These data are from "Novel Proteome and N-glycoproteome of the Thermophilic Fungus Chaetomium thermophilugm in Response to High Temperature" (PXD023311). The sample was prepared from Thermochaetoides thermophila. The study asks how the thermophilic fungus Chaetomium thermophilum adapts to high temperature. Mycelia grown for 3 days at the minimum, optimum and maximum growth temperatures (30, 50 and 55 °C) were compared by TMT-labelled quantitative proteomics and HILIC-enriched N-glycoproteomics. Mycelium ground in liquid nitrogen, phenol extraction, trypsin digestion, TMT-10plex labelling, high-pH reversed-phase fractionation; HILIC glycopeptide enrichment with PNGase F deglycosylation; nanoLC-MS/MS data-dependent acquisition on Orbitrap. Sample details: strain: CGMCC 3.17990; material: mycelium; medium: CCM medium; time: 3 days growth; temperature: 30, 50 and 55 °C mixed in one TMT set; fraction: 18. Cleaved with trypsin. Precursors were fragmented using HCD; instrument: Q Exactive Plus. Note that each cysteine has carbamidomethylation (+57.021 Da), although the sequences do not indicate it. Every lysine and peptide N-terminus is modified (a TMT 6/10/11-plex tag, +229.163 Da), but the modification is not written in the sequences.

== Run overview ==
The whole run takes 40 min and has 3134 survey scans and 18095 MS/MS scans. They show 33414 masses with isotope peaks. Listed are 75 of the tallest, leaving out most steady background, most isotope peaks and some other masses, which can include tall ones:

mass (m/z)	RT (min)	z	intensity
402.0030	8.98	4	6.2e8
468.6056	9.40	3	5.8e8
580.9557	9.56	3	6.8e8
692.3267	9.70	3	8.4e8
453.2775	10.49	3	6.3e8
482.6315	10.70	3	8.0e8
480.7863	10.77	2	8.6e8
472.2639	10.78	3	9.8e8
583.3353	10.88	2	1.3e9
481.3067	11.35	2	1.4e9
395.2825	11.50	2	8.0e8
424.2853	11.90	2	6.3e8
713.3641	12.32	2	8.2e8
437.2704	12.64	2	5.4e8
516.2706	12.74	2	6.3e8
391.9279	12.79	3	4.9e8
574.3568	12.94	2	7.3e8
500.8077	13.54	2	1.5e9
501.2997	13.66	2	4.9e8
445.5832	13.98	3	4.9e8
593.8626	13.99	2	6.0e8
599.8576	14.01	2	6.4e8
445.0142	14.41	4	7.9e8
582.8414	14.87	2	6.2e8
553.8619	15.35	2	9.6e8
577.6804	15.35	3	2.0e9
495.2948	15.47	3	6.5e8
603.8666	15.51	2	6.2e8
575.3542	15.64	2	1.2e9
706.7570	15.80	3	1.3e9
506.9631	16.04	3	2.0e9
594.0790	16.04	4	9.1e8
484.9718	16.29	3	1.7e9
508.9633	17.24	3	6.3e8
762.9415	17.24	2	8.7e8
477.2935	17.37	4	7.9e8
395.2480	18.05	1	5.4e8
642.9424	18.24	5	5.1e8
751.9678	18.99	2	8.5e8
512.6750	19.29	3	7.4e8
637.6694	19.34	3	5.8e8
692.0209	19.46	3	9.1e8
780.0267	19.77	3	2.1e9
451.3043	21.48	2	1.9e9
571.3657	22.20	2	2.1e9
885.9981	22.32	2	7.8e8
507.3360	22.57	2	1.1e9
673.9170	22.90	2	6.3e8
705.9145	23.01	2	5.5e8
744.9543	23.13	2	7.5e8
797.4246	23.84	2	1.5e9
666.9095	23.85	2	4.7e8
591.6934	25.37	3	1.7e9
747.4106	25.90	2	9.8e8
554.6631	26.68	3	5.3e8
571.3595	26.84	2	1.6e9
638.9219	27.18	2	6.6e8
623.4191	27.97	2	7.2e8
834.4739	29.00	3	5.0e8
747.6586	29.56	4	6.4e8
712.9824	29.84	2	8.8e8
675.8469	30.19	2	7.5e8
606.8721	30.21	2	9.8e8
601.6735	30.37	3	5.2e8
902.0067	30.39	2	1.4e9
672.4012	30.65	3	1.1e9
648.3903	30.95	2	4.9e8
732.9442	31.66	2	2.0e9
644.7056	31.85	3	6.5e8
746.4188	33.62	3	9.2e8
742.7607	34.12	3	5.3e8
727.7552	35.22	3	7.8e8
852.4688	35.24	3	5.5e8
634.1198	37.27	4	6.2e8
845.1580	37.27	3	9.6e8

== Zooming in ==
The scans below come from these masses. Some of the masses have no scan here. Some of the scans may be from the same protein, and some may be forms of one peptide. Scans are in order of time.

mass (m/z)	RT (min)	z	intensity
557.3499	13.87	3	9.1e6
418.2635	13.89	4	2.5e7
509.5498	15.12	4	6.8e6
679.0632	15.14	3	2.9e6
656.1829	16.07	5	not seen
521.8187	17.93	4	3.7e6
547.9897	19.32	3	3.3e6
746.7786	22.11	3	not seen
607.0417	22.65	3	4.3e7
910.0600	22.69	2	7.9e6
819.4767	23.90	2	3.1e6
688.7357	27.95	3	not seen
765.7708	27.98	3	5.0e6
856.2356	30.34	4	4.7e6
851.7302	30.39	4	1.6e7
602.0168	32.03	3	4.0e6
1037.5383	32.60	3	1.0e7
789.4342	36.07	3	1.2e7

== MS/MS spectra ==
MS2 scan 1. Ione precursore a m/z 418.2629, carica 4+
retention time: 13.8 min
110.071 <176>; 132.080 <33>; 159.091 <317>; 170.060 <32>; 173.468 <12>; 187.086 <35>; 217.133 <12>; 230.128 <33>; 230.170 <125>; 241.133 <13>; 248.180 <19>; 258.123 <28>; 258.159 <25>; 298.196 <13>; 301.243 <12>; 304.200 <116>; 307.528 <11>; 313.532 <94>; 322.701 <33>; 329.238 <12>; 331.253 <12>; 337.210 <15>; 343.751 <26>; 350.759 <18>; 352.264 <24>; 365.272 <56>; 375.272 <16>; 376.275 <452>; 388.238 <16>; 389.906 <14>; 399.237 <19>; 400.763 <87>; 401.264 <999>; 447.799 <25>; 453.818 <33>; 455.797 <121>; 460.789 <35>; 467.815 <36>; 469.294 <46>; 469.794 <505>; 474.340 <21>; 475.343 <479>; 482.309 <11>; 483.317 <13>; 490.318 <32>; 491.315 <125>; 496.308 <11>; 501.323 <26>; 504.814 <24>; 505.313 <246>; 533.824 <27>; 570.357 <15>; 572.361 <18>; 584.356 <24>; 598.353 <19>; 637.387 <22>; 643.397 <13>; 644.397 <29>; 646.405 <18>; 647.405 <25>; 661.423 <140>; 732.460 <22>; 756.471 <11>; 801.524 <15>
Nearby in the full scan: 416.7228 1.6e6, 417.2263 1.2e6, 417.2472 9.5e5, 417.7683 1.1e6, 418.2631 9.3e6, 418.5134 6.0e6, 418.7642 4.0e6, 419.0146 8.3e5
Peak assignments: 376.275 = y1+; 475.343 = y2+; 661.423 = y3+; 732.460 = y4+; 329.238 = b1+; 343.751 = b2++; 801.524 = b3+; 401.264 = b3++; 469.794 = b4++; 313.532 = b4+++; 505.313 = b5++; 337.210 = b5+++; 598.353 = b6++; 399.237 = b6+++; 644.397 = y3-NH3+; 322.701 = y3-NH3++; 460.789 = b4-H2O++; 496.308 = b5-H2O++; 301.243 = a1+; 230.128 = int. AW-CO; 258.123 = int. AW; 110.071 = imm H; 159.091 = imm W; 230.170 = intact tag
Proposed peptide: VKDHAWVK
Confidence: almost certain, 99%
From: Mannose-1-phosphate guanyltransferase (CTHT_0042260, G0SAH0, Chaetomium thermophilum)

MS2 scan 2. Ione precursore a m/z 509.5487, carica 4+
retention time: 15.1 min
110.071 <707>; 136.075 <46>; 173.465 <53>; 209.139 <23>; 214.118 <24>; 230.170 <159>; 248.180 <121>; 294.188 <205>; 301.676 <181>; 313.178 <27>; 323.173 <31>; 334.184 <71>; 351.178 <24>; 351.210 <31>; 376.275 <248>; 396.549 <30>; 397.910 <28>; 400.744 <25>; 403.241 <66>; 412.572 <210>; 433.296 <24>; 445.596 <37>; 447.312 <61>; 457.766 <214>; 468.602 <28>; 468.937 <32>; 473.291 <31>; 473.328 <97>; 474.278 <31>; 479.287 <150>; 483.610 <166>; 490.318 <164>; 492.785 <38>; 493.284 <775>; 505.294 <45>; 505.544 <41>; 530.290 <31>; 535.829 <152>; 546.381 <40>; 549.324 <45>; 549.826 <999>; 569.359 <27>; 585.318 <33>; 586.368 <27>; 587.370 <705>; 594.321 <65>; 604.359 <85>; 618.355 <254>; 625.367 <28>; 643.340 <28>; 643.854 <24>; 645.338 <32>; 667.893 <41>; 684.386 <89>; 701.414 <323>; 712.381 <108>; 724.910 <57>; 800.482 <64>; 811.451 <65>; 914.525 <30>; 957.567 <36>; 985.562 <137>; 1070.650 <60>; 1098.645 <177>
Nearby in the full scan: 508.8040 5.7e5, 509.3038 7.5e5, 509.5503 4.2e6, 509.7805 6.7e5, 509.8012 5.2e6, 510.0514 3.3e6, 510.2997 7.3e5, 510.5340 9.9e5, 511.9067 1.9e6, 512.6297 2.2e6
Peak assignments: 376.275 = y1+; 490.318 = y2+; 587.370 = y3+; 294.188 = y3++; 301.676 = b3++; 701.414 = b4+; 351.210 = b4++; 800.482 = b5+; 400.744 = b5++; 914.525 = b6+; 457.766 = b6++; 985.562 = b7+; 493.284 = b7++; 1098.645 = b8+; 549.826 = b8++; 618.355 = b9++; 412.572 = b9+++; 667.893 = b10++; 445.596 = b10+++; 724.910 = b11++; 483.610 = b11+++; 473.291 = y2-NH3+; 569.359 = y3-H2O+; 585.318 = b3-NH3+; 684.386 = b4-NH3+; 957.567 = a7+; 1070.650 = a8+; 505.294 = precursor-NH3++++; 214.118 = int. VN; 351.178 = int. HVN; 110.071 = imm H; 230.170 = intact tag; 505.544 = precursor-NH3++++ isotope
Proposed peptide: RTDVVNALHVNPNK
Confidence: almost certain, 99%
From: Carboxypeptidase (CTHT_0063260, G0SEC5, Chaetomium thermophilum)

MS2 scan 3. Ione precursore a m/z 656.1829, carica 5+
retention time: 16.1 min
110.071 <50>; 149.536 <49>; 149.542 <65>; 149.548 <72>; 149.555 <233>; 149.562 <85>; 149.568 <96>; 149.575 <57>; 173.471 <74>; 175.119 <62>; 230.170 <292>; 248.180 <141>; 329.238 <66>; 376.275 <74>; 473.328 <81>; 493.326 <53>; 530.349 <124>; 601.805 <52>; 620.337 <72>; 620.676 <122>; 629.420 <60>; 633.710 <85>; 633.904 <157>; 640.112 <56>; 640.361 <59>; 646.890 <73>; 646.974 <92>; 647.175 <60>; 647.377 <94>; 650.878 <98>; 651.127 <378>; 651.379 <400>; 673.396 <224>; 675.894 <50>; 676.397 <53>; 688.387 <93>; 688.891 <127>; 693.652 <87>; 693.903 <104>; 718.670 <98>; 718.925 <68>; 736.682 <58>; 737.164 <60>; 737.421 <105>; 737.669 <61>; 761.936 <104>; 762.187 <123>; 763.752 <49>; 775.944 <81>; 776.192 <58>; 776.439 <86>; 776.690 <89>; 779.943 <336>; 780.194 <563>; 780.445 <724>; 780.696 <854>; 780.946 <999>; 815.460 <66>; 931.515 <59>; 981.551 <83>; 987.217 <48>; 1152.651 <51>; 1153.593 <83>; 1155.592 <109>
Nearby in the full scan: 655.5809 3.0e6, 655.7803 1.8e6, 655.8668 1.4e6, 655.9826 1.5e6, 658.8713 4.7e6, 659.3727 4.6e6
Peak assignments: 175.119 = y1+; 673.396 = y7+; 688.387 = y11++; 763.752 = y17+++; 329.238 = b1+; 493.326 = b5++; 633.710 = b11+++; 230.170 = intact tag; 688.891 = y11++ isotope
Proposed peptide: VAVEKPQSEKDTKEDVAVATGR picked at isotope +3
Confidence: less likely, 35%
From: Ste24 endopeptidase (CTHT_0065460, G0SG88, Chaetomium thermophilum), if the peptide is right

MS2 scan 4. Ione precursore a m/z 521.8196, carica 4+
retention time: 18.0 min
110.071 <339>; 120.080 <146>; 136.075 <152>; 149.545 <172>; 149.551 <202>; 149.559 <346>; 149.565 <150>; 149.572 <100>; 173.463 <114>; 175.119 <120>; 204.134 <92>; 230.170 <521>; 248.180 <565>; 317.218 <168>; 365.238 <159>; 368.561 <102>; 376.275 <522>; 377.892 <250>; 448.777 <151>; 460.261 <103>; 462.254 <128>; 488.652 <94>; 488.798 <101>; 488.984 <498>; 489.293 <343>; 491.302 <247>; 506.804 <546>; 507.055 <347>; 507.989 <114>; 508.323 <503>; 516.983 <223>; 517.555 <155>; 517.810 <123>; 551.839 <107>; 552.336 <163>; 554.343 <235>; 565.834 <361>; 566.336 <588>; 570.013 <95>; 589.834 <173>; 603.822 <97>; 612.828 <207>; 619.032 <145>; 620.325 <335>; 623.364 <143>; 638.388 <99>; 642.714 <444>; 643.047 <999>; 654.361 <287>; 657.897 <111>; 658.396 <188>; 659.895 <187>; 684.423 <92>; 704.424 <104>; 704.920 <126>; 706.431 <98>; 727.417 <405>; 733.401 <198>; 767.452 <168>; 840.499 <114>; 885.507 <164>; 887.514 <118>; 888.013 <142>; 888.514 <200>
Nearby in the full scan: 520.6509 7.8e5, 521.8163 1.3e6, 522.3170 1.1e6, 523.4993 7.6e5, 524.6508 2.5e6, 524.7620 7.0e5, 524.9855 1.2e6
Peak assignments: 376.275 = y1+; 491.302 = y2+; 654.361 = y3+; 767.452 = y4+; 448.777 = b6++; 565.834 = b8++; 657.897 = b10++; 488.798 = b7-NH3++; 110.071 = imm H; 136.075 = imm Y; 230.170 = intact tag; 566.336 = b8++ isotope; 658.396 = b10++ isotope
Proposed peptide: LNRPVSPHLAIYDK picked at isotope +3
Confidence: about even, 50%
From: Succinate dehydrogenase cytochrome-like protein (CTHT_0027650, G0S771, Chaetomium thermophilum), if the peptide is right

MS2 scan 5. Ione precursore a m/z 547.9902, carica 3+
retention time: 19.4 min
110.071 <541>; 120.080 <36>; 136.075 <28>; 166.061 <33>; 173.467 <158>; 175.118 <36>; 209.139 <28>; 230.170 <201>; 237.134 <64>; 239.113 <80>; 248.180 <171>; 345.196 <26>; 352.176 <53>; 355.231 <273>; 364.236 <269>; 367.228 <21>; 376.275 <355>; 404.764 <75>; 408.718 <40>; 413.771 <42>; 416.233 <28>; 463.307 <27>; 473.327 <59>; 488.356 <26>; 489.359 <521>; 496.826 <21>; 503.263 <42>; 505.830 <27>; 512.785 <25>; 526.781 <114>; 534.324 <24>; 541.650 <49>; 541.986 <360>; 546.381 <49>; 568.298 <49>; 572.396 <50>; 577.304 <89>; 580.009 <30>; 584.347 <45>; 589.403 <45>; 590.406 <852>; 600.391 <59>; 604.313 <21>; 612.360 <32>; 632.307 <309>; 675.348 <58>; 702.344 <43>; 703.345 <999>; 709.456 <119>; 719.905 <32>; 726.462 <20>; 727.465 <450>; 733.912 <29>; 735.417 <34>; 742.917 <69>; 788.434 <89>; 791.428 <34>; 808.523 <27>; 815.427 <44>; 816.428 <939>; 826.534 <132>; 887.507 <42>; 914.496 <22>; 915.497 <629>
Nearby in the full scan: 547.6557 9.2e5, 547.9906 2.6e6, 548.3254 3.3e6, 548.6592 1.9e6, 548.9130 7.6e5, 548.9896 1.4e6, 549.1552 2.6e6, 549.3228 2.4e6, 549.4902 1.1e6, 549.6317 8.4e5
Peak assignments: 376.275 = y1+; 489.359 = y2+; 590.406 = y3+; 727.465 = y4+; 364.236 = y4++; 826.534 = y5+; 413.771 = y5++; 505.830 = y7++; 345.196 = b1+; 416.233 = b2+; 503.263 = b3+; 632.307 = b4+; 703.345 = b5+; 816.428 = b6+; 915.497 = b7+; 526.781 = b8++; 577.304 = b9++; 572.396 = y3-H2O+; 709.456 = y4-H2O+; 355.231 = y4-H2O++; 808.523 = y5-H2O+; 404.764 = y5-H2O++; 496.826 = y7-H2O++; 568.298 = b9-H2O++; 604.313 = a4+; 675.348 = a5+; 788.434 = a6+; 887.507 = a7+; 541.986 = precursor-H2O+++; 209.139 = int. VH-CO; 237.134 = int. VH; 239.113 = int. HT; 110.071 = imm H; 230.170 = intact tag
Proposed peptide: DASEAIVHTLK
Confidence: almost certain, 99%
From: DUF676 domain-containing protein (CTHT_0033670, G0S5U7, Chaetomium thermophilum)

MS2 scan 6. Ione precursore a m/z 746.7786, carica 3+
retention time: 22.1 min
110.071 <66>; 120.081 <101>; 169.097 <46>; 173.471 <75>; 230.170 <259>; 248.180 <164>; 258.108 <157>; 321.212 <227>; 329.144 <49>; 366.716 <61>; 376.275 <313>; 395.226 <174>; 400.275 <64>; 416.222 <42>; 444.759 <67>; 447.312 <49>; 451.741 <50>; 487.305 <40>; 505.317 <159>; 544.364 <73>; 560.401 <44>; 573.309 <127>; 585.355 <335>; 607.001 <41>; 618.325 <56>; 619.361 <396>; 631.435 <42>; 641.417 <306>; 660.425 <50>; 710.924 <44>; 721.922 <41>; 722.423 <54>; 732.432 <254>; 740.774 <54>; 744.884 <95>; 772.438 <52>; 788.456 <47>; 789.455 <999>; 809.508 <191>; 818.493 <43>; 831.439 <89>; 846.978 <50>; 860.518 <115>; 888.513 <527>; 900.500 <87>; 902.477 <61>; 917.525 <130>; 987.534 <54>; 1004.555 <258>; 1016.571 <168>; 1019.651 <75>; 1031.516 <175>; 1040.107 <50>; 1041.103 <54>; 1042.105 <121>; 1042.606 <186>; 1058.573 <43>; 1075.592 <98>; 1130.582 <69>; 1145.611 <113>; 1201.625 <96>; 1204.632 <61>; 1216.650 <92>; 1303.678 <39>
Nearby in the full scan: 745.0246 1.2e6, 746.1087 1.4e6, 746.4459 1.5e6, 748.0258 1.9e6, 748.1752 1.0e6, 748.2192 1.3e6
Peak assignments: 376.275 = y1+; 447.312 = y2+; 660.425 = y4+; 818.493 = y6+; 400.275 = b2+; 710.924 = b9++; 846.978 = b12++; 740.774 = precursor-H2O+++; 120.081 = imm F; 230.170 = intact tag
Proposed peptide: VAGKPNTFFSANVAK
Confidence: highly likely, 90%
From: Succinate dehydrogenase cytochrome-like protein (CTHT_0027650, G0S771, Chaetomium thermophilum)

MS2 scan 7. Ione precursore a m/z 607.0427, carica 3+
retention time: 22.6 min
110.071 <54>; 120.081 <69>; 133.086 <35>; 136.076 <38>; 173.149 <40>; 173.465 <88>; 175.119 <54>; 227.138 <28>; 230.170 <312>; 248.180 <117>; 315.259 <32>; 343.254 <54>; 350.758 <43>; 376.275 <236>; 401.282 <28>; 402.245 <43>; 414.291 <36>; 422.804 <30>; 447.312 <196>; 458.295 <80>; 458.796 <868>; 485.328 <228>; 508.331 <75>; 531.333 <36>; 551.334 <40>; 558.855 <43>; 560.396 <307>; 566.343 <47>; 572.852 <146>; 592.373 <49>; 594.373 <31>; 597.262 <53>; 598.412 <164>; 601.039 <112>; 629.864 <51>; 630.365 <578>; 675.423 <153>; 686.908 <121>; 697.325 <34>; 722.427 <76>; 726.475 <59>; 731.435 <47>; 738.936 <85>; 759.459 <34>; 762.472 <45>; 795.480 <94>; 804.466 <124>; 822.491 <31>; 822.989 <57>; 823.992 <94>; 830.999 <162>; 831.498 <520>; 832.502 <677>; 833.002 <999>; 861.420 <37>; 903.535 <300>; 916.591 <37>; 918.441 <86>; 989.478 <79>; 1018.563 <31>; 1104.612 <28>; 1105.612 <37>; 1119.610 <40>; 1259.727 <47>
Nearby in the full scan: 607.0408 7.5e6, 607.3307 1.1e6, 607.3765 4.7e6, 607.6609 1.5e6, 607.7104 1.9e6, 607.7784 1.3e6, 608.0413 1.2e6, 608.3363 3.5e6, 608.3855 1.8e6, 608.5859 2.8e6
Peak assignments: 376.275 = y1+; 447.312 = y2+; 560.396 = y3+; 675.423 = y4+; 804.466 = y5+; 903.535 = y6+; 1018.563 = y7+; 1119.610 = y8+; 738.936 = y9++; 343.254 = b1+; 350.758 = b2++; 401.282 = b3++; 916.591 = b4+; 458.796 = b4++; 508.331 = b5++; 572.852 = b6++; 1259.727 = b7+; 630.365 = b7++; 686.908 = b8++; 722.427 = b9++; 315.259 = a1+; 601.039 = precursor-H2O+++; 230.170 = intact tag
Proposed peptide: LKTDVEDLAK
Confidence: almost certain, 99%
From: Ste24 endopeptidase (CTHT_0065460, G0SG88, Chaetomium thermophilum)

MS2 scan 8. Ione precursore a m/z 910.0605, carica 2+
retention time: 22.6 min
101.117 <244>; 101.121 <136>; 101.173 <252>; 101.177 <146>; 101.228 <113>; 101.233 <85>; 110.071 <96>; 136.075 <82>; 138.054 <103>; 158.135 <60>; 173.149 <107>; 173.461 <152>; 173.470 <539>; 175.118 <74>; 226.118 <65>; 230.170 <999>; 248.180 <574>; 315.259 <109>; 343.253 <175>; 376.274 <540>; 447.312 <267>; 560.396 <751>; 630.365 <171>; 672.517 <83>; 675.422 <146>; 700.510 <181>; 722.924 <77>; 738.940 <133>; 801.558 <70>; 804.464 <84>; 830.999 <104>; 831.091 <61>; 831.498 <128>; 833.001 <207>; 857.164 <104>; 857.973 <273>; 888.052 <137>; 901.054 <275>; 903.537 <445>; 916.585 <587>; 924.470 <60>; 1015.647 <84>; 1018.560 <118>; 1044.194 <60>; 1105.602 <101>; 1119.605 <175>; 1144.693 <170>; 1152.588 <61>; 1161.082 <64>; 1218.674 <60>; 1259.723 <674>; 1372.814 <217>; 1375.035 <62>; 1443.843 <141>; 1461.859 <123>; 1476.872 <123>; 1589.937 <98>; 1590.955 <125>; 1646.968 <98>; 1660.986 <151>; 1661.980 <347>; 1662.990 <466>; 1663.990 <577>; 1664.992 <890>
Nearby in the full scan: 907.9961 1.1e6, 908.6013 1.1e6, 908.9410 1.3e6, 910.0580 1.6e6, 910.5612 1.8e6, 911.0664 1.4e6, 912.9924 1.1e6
Same neutral mass as scan 7, at another charge and at about the same time. The peaks in common include that scan's y2+, y3+, y4+, y5+, y6+, y7+, y8+ and y9++.
Peak assignments: 376.274 = y1+; 447.312 = y2+; 560.396 = y3+; 675.422 = y4+; 804.464 = y5+; 903.537 = y6+; 1018.560 = y7+; 1119.605 = y8+; 1476.872 = y9+; 738.940 = y9++; 343.253 = b1+; 700.510 = b2+; 801.558 = b3+; 916.585 = b4+; 1015.647 = b5+; 1144.693 = b6+; 1259.723 = b7+; 630.365 = b7++; 1372.814 = b8+; 1443.843 = b9+; 315.259 = a1+; 672.517 = a2+; 901.054 = precursor-H2O++; 230.170 = intact tag
Proposed peptide: LKTDVEDLAK
Confidence: almost certain, 99%
From: Ste24 endopeptidase (CTHT_0065460, G0SG88, Chaetomium thermophilum)

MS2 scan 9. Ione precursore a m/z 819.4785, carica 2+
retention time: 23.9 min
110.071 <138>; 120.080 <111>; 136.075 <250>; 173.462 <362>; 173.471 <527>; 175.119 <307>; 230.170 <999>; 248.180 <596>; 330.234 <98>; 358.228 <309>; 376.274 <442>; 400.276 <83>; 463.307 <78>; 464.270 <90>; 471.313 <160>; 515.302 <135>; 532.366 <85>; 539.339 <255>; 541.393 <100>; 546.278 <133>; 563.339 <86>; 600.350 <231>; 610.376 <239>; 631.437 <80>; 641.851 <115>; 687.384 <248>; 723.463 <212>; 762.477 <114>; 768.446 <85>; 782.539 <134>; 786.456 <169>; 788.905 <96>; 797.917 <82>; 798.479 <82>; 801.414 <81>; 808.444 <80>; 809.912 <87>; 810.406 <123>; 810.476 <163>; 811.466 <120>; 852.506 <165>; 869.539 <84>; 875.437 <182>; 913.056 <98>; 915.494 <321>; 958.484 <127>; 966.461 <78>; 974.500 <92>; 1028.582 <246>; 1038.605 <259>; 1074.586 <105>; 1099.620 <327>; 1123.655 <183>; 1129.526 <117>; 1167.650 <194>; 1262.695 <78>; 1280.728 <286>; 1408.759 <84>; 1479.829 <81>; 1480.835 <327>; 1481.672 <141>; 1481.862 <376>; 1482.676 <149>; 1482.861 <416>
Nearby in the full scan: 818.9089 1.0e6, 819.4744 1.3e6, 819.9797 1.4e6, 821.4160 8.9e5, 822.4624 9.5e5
Peak assignments: 376.274 = y1+; 539.339 = y2+; 610.376 = y3+; 723.463 = y4+; 852.506 = y5+; 1038.605 = y7+; 1167.650 = y8+; 1280.728 = y9+; 358.228 = b1+; 471.313 = b2+; 600.350 = b3+; 687.384 = b4+; 786.456 = b5+; 915.494 = b6+; 1028.582 = b7+; 1099.620 = b8+; 1262.695 = b9+; 768.446 = b5-H2O+; 330.234 = a1+; 810.476 = precursor-H2O++; 136.075 = imm Y; 230.170 = intact tag
Proposed peptide: QLESVELAYK
Confidence: almost certain, 99%
From: RAD50-interacting protein 1 (CTHT_0016280, G0S279, Chaetomium thermophilum)

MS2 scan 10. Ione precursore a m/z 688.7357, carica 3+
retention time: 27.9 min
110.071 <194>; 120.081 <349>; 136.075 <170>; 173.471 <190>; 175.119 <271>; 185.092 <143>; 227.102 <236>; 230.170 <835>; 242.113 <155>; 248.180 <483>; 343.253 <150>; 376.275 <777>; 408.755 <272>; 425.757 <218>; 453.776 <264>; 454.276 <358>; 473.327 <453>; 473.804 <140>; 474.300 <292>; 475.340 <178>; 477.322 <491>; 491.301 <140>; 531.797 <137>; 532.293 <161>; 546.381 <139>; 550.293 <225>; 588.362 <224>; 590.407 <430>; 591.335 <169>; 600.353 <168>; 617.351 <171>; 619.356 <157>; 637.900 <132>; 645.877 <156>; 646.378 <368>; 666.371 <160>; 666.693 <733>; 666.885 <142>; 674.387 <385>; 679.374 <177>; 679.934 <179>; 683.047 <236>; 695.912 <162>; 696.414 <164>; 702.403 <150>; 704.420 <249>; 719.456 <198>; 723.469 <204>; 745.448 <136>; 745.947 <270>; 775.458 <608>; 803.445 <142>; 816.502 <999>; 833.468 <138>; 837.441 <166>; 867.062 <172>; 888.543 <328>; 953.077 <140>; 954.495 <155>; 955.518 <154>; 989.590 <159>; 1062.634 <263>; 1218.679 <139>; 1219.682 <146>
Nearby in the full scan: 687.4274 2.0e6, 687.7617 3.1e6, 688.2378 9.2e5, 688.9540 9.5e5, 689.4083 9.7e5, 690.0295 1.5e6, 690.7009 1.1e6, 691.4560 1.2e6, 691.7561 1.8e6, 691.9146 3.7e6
Peak assignments: 376.275 = y1+; 477.322 = y2+; 590.407 = y3+; 719.456 = y4+; 816.502 = y5+; 408.755 = y5++; 591.335 = b3+; 704.420 = b4+; 775.458 = b5+; 888.543 = b6+; 989.590 = b7+; 230.170 = intact tag
Proposed peptide: TM(ox)LLALTGTTPEITK
Confidence: almost certain, 99%
From: Mitochondrial ribosomal protein l7-like protein (CTHT_0062090, G0SE17, Chaetomium thermophilum)

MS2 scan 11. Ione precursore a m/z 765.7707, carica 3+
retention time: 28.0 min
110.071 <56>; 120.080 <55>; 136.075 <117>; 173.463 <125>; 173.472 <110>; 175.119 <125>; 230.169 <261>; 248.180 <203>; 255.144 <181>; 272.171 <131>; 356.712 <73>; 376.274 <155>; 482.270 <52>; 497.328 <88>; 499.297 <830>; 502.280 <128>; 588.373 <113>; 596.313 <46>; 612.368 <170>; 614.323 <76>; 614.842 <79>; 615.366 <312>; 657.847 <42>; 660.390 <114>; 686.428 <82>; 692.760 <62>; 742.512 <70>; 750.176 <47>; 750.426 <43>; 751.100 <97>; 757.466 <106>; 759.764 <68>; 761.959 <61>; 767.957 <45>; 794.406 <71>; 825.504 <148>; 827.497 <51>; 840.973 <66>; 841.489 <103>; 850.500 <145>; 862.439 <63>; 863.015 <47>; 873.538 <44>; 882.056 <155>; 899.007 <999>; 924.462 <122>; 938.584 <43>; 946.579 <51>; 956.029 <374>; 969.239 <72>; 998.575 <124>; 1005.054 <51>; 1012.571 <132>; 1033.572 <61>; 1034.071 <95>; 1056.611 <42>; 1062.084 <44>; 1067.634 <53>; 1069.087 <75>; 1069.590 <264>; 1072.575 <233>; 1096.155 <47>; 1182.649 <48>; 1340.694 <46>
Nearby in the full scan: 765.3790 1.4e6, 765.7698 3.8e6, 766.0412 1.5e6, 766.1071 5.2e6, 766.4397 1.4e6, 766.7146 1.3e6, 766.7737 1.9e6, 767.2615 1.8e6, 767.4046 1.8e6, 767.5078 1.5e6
Peak assignments: 175.119 = y1+; 272.171 = y2+; 499.297 = y4+; 614.323 = y5+; 862.439 = y7+; 1072.575 = y9+; 614.842 = y10++; 840.973 = y14++; 1005.054 = y18++; 502.280 = b4+; 615.366 = b5+; 825.504 = b7+; 938.584 = b8+; 1067.634 = b9+; 612.368 = b10++; 767.957 = b13++; 841.489 = b14++; 899.007 = b15++; 956.029 = b16++; 1012.571 = b17++; 255.144 = y2-NH3+; 482.270 = y4-NH3+; 1340.694 = y11-NH3+; 759.764 = precursor-H2O+++; 120.080 = imm F; 230.169 = intact tag
Proposed peptide: GGSALPLIERPITFN(deam)NIPR
Confidence: almost certain, 99%
From: Mitochondrial ribosomal protein l7-like protein (CTHT_0062090, G0SE17, Chaetomium thermophilum)

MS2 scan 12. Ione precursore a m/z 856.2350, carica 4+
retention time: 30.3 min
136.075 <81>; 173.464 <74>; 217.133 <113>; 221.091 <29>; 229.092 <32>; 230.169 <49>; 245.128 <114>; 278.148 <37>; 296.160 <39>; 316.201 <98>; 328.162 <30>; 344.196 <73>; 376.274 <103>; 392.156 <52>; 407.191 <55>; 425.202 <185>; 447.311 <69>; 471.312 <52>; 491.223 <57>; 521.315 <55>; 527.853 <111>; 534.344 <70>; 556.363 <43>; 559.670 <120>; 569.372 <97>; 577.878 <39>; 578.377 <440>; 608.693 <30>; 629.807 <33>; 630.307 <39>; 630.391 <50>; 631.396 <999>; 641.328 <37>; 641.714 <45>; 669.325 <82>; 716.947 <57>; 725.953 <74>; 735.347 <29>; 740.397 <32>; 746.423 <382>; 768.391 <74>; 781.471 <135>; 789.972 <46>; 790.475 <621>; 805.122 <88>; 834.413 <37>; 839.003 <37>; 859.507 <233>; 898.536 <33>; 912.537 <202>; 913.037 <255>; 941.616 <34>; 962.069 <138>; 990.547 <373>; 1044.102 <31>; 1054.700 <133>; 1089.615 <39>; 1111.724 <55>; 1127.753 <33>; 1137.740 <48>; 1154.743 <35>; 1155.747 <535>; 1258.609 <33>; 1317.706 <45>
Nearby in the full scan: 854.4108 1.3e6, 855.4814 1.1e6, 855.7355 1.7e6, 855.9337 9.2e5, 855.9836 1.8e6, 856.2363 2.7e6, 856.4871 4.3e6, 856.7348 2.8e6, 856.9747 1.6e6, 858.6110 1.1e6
Peak assignments: 376.274 = y1+; 447.311 = y2+; 534.344 = y3+; 631.396 = y4+; 316.201 = y4++; 746.423 = y5+; 859.507 = y6+; 941.616 = b5+; 471.312 = b5++; 1054.700 = b6+; 527.853 = b6++; 1155.747 = b7+; 578.377 = b7++; 725.953 = b10++; 790.475 = b11++; 839.003 = b12++; 912.537 = b13++; 962.069 = b14++; 1137.740 = b7-H2O+; 569.372 = b7-H2O++; 716.947 = b10-H2O++; 781.471 = b11-H2O++; 1127.753 = a7+; 217.133 = int. PF-CO; 221.091 = int. YG; 229.092 = int. GGN; 245.128 = int. PF; 278.148 = int. TPP-H2O; 296.160 = int. TPP; 328.162 = int. GGNV; 344.196 = int. PFV; 392.156 = int. YGGN; 425.202 = int. PPTE; 669.325 = int. PPTEPF; 136.075 = imm Y; 230.169 = intact tag; 913.037 = b13++ isotope
Proposed peptide: KGSPLLTPPTEPFVYGGNVM(ox)IDPSAK picked at isotope +3
Confidence: highly likely, 85%
From: Mannose-1-phosphate guanyltransferase (CTHT_0042260, G0SAH0, Chaetomium thermophilum)

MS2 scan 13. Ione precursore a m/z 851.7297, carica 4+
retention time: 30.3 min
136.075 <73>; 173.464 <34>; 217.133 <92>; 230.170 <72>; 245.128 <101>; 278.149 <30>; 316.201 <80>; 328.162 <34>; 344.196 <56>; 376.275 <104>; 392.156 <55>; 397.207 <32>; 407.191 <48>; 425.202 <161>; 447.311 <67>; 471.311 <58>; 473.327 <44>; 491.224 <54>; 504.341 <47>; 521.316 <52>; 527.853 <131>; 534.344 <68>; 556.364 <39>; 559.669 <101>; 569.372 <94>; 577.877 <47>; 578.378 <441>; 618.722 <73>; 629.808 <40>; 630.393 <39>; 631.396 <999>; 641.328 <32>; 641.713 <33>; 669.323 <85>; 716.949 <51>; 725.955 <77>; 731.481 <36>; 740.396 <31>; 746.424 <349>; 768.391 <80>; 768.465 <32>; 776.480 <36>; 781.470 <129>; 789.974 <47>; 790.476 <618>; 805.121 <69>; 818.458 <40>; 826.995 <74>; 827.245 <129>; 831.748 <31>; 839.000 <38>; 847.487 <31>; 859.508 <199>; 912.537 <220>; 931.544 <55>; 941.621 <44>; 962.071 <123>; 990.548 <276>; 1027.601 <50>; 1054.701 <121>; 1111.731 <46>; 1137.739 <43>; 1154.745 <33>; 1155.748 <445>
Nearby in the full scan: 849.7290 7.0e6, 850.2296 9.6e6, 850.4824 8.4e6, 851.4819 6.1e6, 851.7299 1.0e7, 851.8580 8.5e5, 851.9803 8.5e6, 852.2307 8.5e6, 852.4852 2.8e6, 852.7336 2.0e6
Peak assignments: 376.275 = y1+; 447.311 = y2+; 534.344 = y3+; 631.396 = y4+; 316.201 = y4++; 746.424 = y5+; 859.508 = y6+; 990.548 = y7+; 731.481 = b3+; 941.621 = b5+; 471.311 = b5++; 1054.701 = b6+; 527.853 = b6++; 1155.748 = b7+; 578.378 = b7++; 725.955 = b10++; 790.476 = b11++; 839.000 = b12++; 912.537 = b13++; 962.071 = b14++; 1137.739 = b7-H2O+; 569.372 = b7-H2O++; 716.949 = b10-H2O++; 781.470 = b11-H2O++; 217.133 = int. PF-CO; 245.128 = int. PF; 328.162 = int. GGNV; 344.196 = int. PFV; 392.156 = int. YGGN; 397.207 = int. TPPT; 425.202 = int. PPTE; 669.323 = int. PPTEPF; 136.075 = imm Y; 230.170 = intact tag
Proposed peptide: KGSPLLTPPTEPFVYGGNVMIDPSAK picked at isotope +1
Confidence: almost certain, 98%
From: Mannose-1-phosphate guanyltransferase (CTHT_0042260, G0SAH0, Chaetomium thermophilum)

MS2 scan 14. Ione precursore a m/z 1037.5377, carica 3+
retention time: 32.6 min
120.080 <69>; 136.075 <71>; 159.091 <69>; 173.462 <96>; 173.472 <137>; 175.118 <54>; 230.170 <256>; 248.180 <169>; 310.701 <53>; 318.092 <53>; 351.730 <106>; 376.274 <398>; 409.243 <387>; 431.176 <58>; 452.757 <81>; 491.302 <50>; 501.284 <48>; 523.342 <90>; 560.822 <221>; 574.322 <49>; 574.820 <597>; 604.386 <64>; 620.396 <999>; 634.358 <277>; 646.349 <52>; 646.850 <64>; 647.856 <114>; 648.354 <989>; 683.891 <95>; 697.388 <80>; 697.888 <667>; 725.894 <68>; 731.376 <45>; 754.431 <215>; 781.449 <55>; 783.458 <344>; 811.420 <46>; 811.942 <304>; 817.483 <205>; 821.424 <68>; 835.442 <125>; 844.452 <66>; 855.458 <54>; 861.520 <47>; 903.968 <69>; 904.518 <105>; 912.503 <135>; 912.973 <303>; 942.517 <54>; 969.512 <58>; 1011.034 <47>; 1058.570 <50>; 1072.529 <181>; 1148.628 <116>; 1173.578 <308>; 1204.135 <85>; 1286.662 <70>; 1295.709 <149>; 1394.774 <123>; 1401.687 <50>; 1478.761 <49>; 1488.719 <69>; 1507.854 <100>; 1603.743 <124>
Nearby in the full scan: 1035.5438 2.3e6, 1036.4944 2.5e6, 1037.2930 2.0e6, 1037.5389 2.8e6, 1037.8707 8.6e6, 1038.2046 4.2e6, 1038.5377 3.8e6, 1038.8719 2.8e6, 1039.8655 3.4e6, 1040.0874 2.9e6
Peak assignments: 376.274 = y1+; 523.342 = y2+; 620.396 = y3+; 310.701 = y3++; 783.458 = y4+; 912.503 = y5+; 1072.529 = y6+; 1173.578 = y7+; 1286.662 = y8+; 1401.687 = y9+; 1488.719 = y10+; 1603.743 = y11+; 351.730 = b2++; 817.483 = b3+; 409.243 = b3++; 904.518 = b4+; 452.757 = b4++; 501.284 = b5++; 1148.628 = b6+; 574.820 = b6++; 1295.709 = b7+; 648.354 = b7++; 1394.774 = b8+; 697.888 = b8++; 1507.854 = b9+; 754.431 = b9++; 811.942 = b10++; 855.458 = b11++; 912.973 = b12++; 969.512 = b13++; 903.968 = b12-H2O++; 1011.034 = b14-H2O++; 318.092 = int. DDS; 431.176 = int. LN(deam)SD; 120.080 = imm F; 136.075 = imm Y; 230.170 = intact tag
Proposed peptide: KDDSPFFVLN(deam)SDITCEYPFK
Confidence: almost certain, 99%
From: Mannose-1-phosphate guanyltransferase (CTHT_0042260, G0SAH0, Chaetomium thermophilum)

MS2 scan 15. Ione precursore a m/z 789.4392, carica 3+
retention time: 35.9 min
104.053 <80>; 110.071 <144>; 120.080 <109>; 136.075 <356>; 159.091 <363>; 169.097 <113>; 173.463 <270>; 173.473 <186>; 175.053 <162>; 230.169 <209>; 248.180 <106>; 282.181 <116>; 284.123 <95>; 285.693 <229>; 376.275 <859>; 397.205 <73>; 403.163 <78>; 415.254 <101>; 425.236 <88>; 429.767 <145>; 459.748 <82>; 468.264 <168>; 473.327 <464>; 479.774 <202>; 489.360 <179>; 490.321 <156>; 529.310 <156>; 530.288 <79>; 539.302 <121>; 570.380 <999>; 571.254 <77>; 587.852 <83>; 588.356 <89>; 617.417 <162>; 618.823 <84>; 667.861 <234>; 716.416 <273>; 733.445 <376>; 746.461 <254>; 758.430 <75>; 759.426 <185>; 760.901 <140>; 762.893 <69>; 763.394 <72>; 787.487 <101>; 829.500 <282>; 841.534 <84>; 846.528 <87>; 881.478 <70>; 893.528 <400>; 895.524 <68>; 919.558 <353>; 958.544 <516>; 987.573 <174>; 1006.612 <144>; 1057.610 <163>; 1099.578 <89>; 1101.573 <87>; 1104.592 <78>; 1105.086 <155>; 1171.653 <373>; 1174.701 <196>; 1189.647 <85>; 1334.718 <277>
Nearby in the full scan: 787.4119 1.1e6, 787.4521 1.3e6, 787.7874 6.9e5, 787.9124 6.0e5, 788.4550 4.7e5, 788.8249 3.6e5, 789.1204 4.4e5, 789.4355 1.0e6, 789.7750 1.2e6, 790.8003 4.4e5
Peak assignments: 376.275 = y1+; 473.327 = y2+; 570.380 = y3+; 285.693 = y3++; 733.445 = y4+; 846.528 = y5+; 490.321 = b2+; 716.416 = b4+; 829.500 = b5+; 958.544 = b6+; 1057.610 = b7+; 1171.653 = b8+; 1334.718 = b9+; 415.254 = y5-NH3++; 760.901 = y10-NH3++; 881.478 = y12-H2O++; 120.080 = imm F; 136.075 = imm Y; 159.091 = imm W; 230.169 = intact tag
Proposed peptide: LFPEIEVNYWLYPPK
Confidence: highly likely, 90%
From: Mitochondrial ribosomal protein l7-like protein (CTHT_0062090, G0SE17, Chaetomium thermophilum)

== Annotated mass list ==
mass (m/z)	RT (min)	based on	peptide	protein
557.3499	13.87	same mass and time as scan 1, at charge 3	VKDHAWVK	Mannose-1-phosphate guanyltransferase (G0SAH0)
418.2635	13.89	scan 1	VKDHAWVK	Mannose-1-phosphate guanyltransferase (G0SAH0)
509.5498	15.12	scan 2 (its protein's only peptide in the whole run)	RTDVVNALHVNPNK	Carboxypeptidase (G0SEC5) (rests on one peptide)
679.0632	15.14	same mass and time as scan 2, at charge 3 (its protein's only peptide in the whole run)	RTDVVNALHVNPNK	Carboxypeptidase (G0SEC5) (rests on one peptide)
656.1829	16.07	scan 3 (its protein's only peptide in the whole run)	VAVEKPQSEKDTKEDVAVATGR picked at isotope +3 (only a guess)	Ste24 endopeptidase (G0SG88), if the peptide is right (rests on one peptide)
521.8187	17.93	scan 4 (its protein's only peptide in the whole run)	LNRPVSPHLAIYDK picked at isotope +3 (uncertain)	Succinate dehydrogenase cytochrome-like protein (G0S771), if the peptide is right (rests on one peptide)
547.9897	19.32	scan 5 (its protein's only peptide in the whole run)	DASEAIVHTLK	DUF676 domain-containing protein (G0S5U7) (rests on one peptide)
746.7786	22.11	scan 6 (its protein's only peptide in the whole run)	VAGKPNTFFSANVAK	Succinate dehydrogenase cytochrome-like protein (G0S771) (rests on one peptide)
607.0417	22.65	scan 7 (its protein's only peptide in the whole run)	LKTDVEDLAK	Ste24 endopeptidase (G0SG88) (rests on one peptide)
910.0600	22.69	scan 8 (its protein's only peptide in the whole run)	LKTDVEDLAK	Ste24 endopeptidase (G0SG88) (rests on one peptide)
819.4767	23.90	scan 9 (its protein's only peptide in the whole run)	QLESVELAYK	RAD50-interacting protein 1 (G0S279) (rests on one peptide)
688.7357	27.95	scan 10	TM(ox)LLALTGTTPEITK	Mitochondrial ribosomal protein l7-like protein (G0SE17)
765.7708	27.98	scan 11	GGSALPLIERPITFN(deam)NIPR	Mitochondrial ribosomal protein l7-like protein (G0SE17)
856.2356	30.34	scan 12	KGSPLLTPPTEPFVYGGNVM(ox)IDPSAK picked at isotope +3	Mannose-1-phosphate guanyltransferase (G0SAH0)
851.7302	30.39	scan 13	KGSPLLTPPTEPFVYGGNVMIDPSAK picked at isotope +1	Mannose-1-phosphate guanyltransferase (G0SAH0)
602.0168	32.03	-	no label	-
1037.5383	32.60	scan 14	KDDSPFFVLN(deam)SDITCEYPFK	Mannose-1-phosphate guanyltransferase (G0SAH0)
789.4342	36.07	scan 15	LFPEIEVNYWLYPPK	Mitochondrial ribosomal protein l7-like protein (G0SE17)

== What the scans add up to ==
- Scans 1, 12, 13 and 14: 3 peptides of Mannose-1-phosphate guanyltransferase (CTHT_0042260, G0SAH0, Chaetomium thermophilum). These scans cover residues 99-118, 240-265 and 301-308 of its 364 residues.
- Scans 10, 11 and 15: 3 peptides of Mitochondrial ribosomal protein l7-like protein (CTHT_0062090, G0SE17, Chaetomium thermophilum). These scans cover residues 175-193, 218-232 and 302-316 of its 352 residues.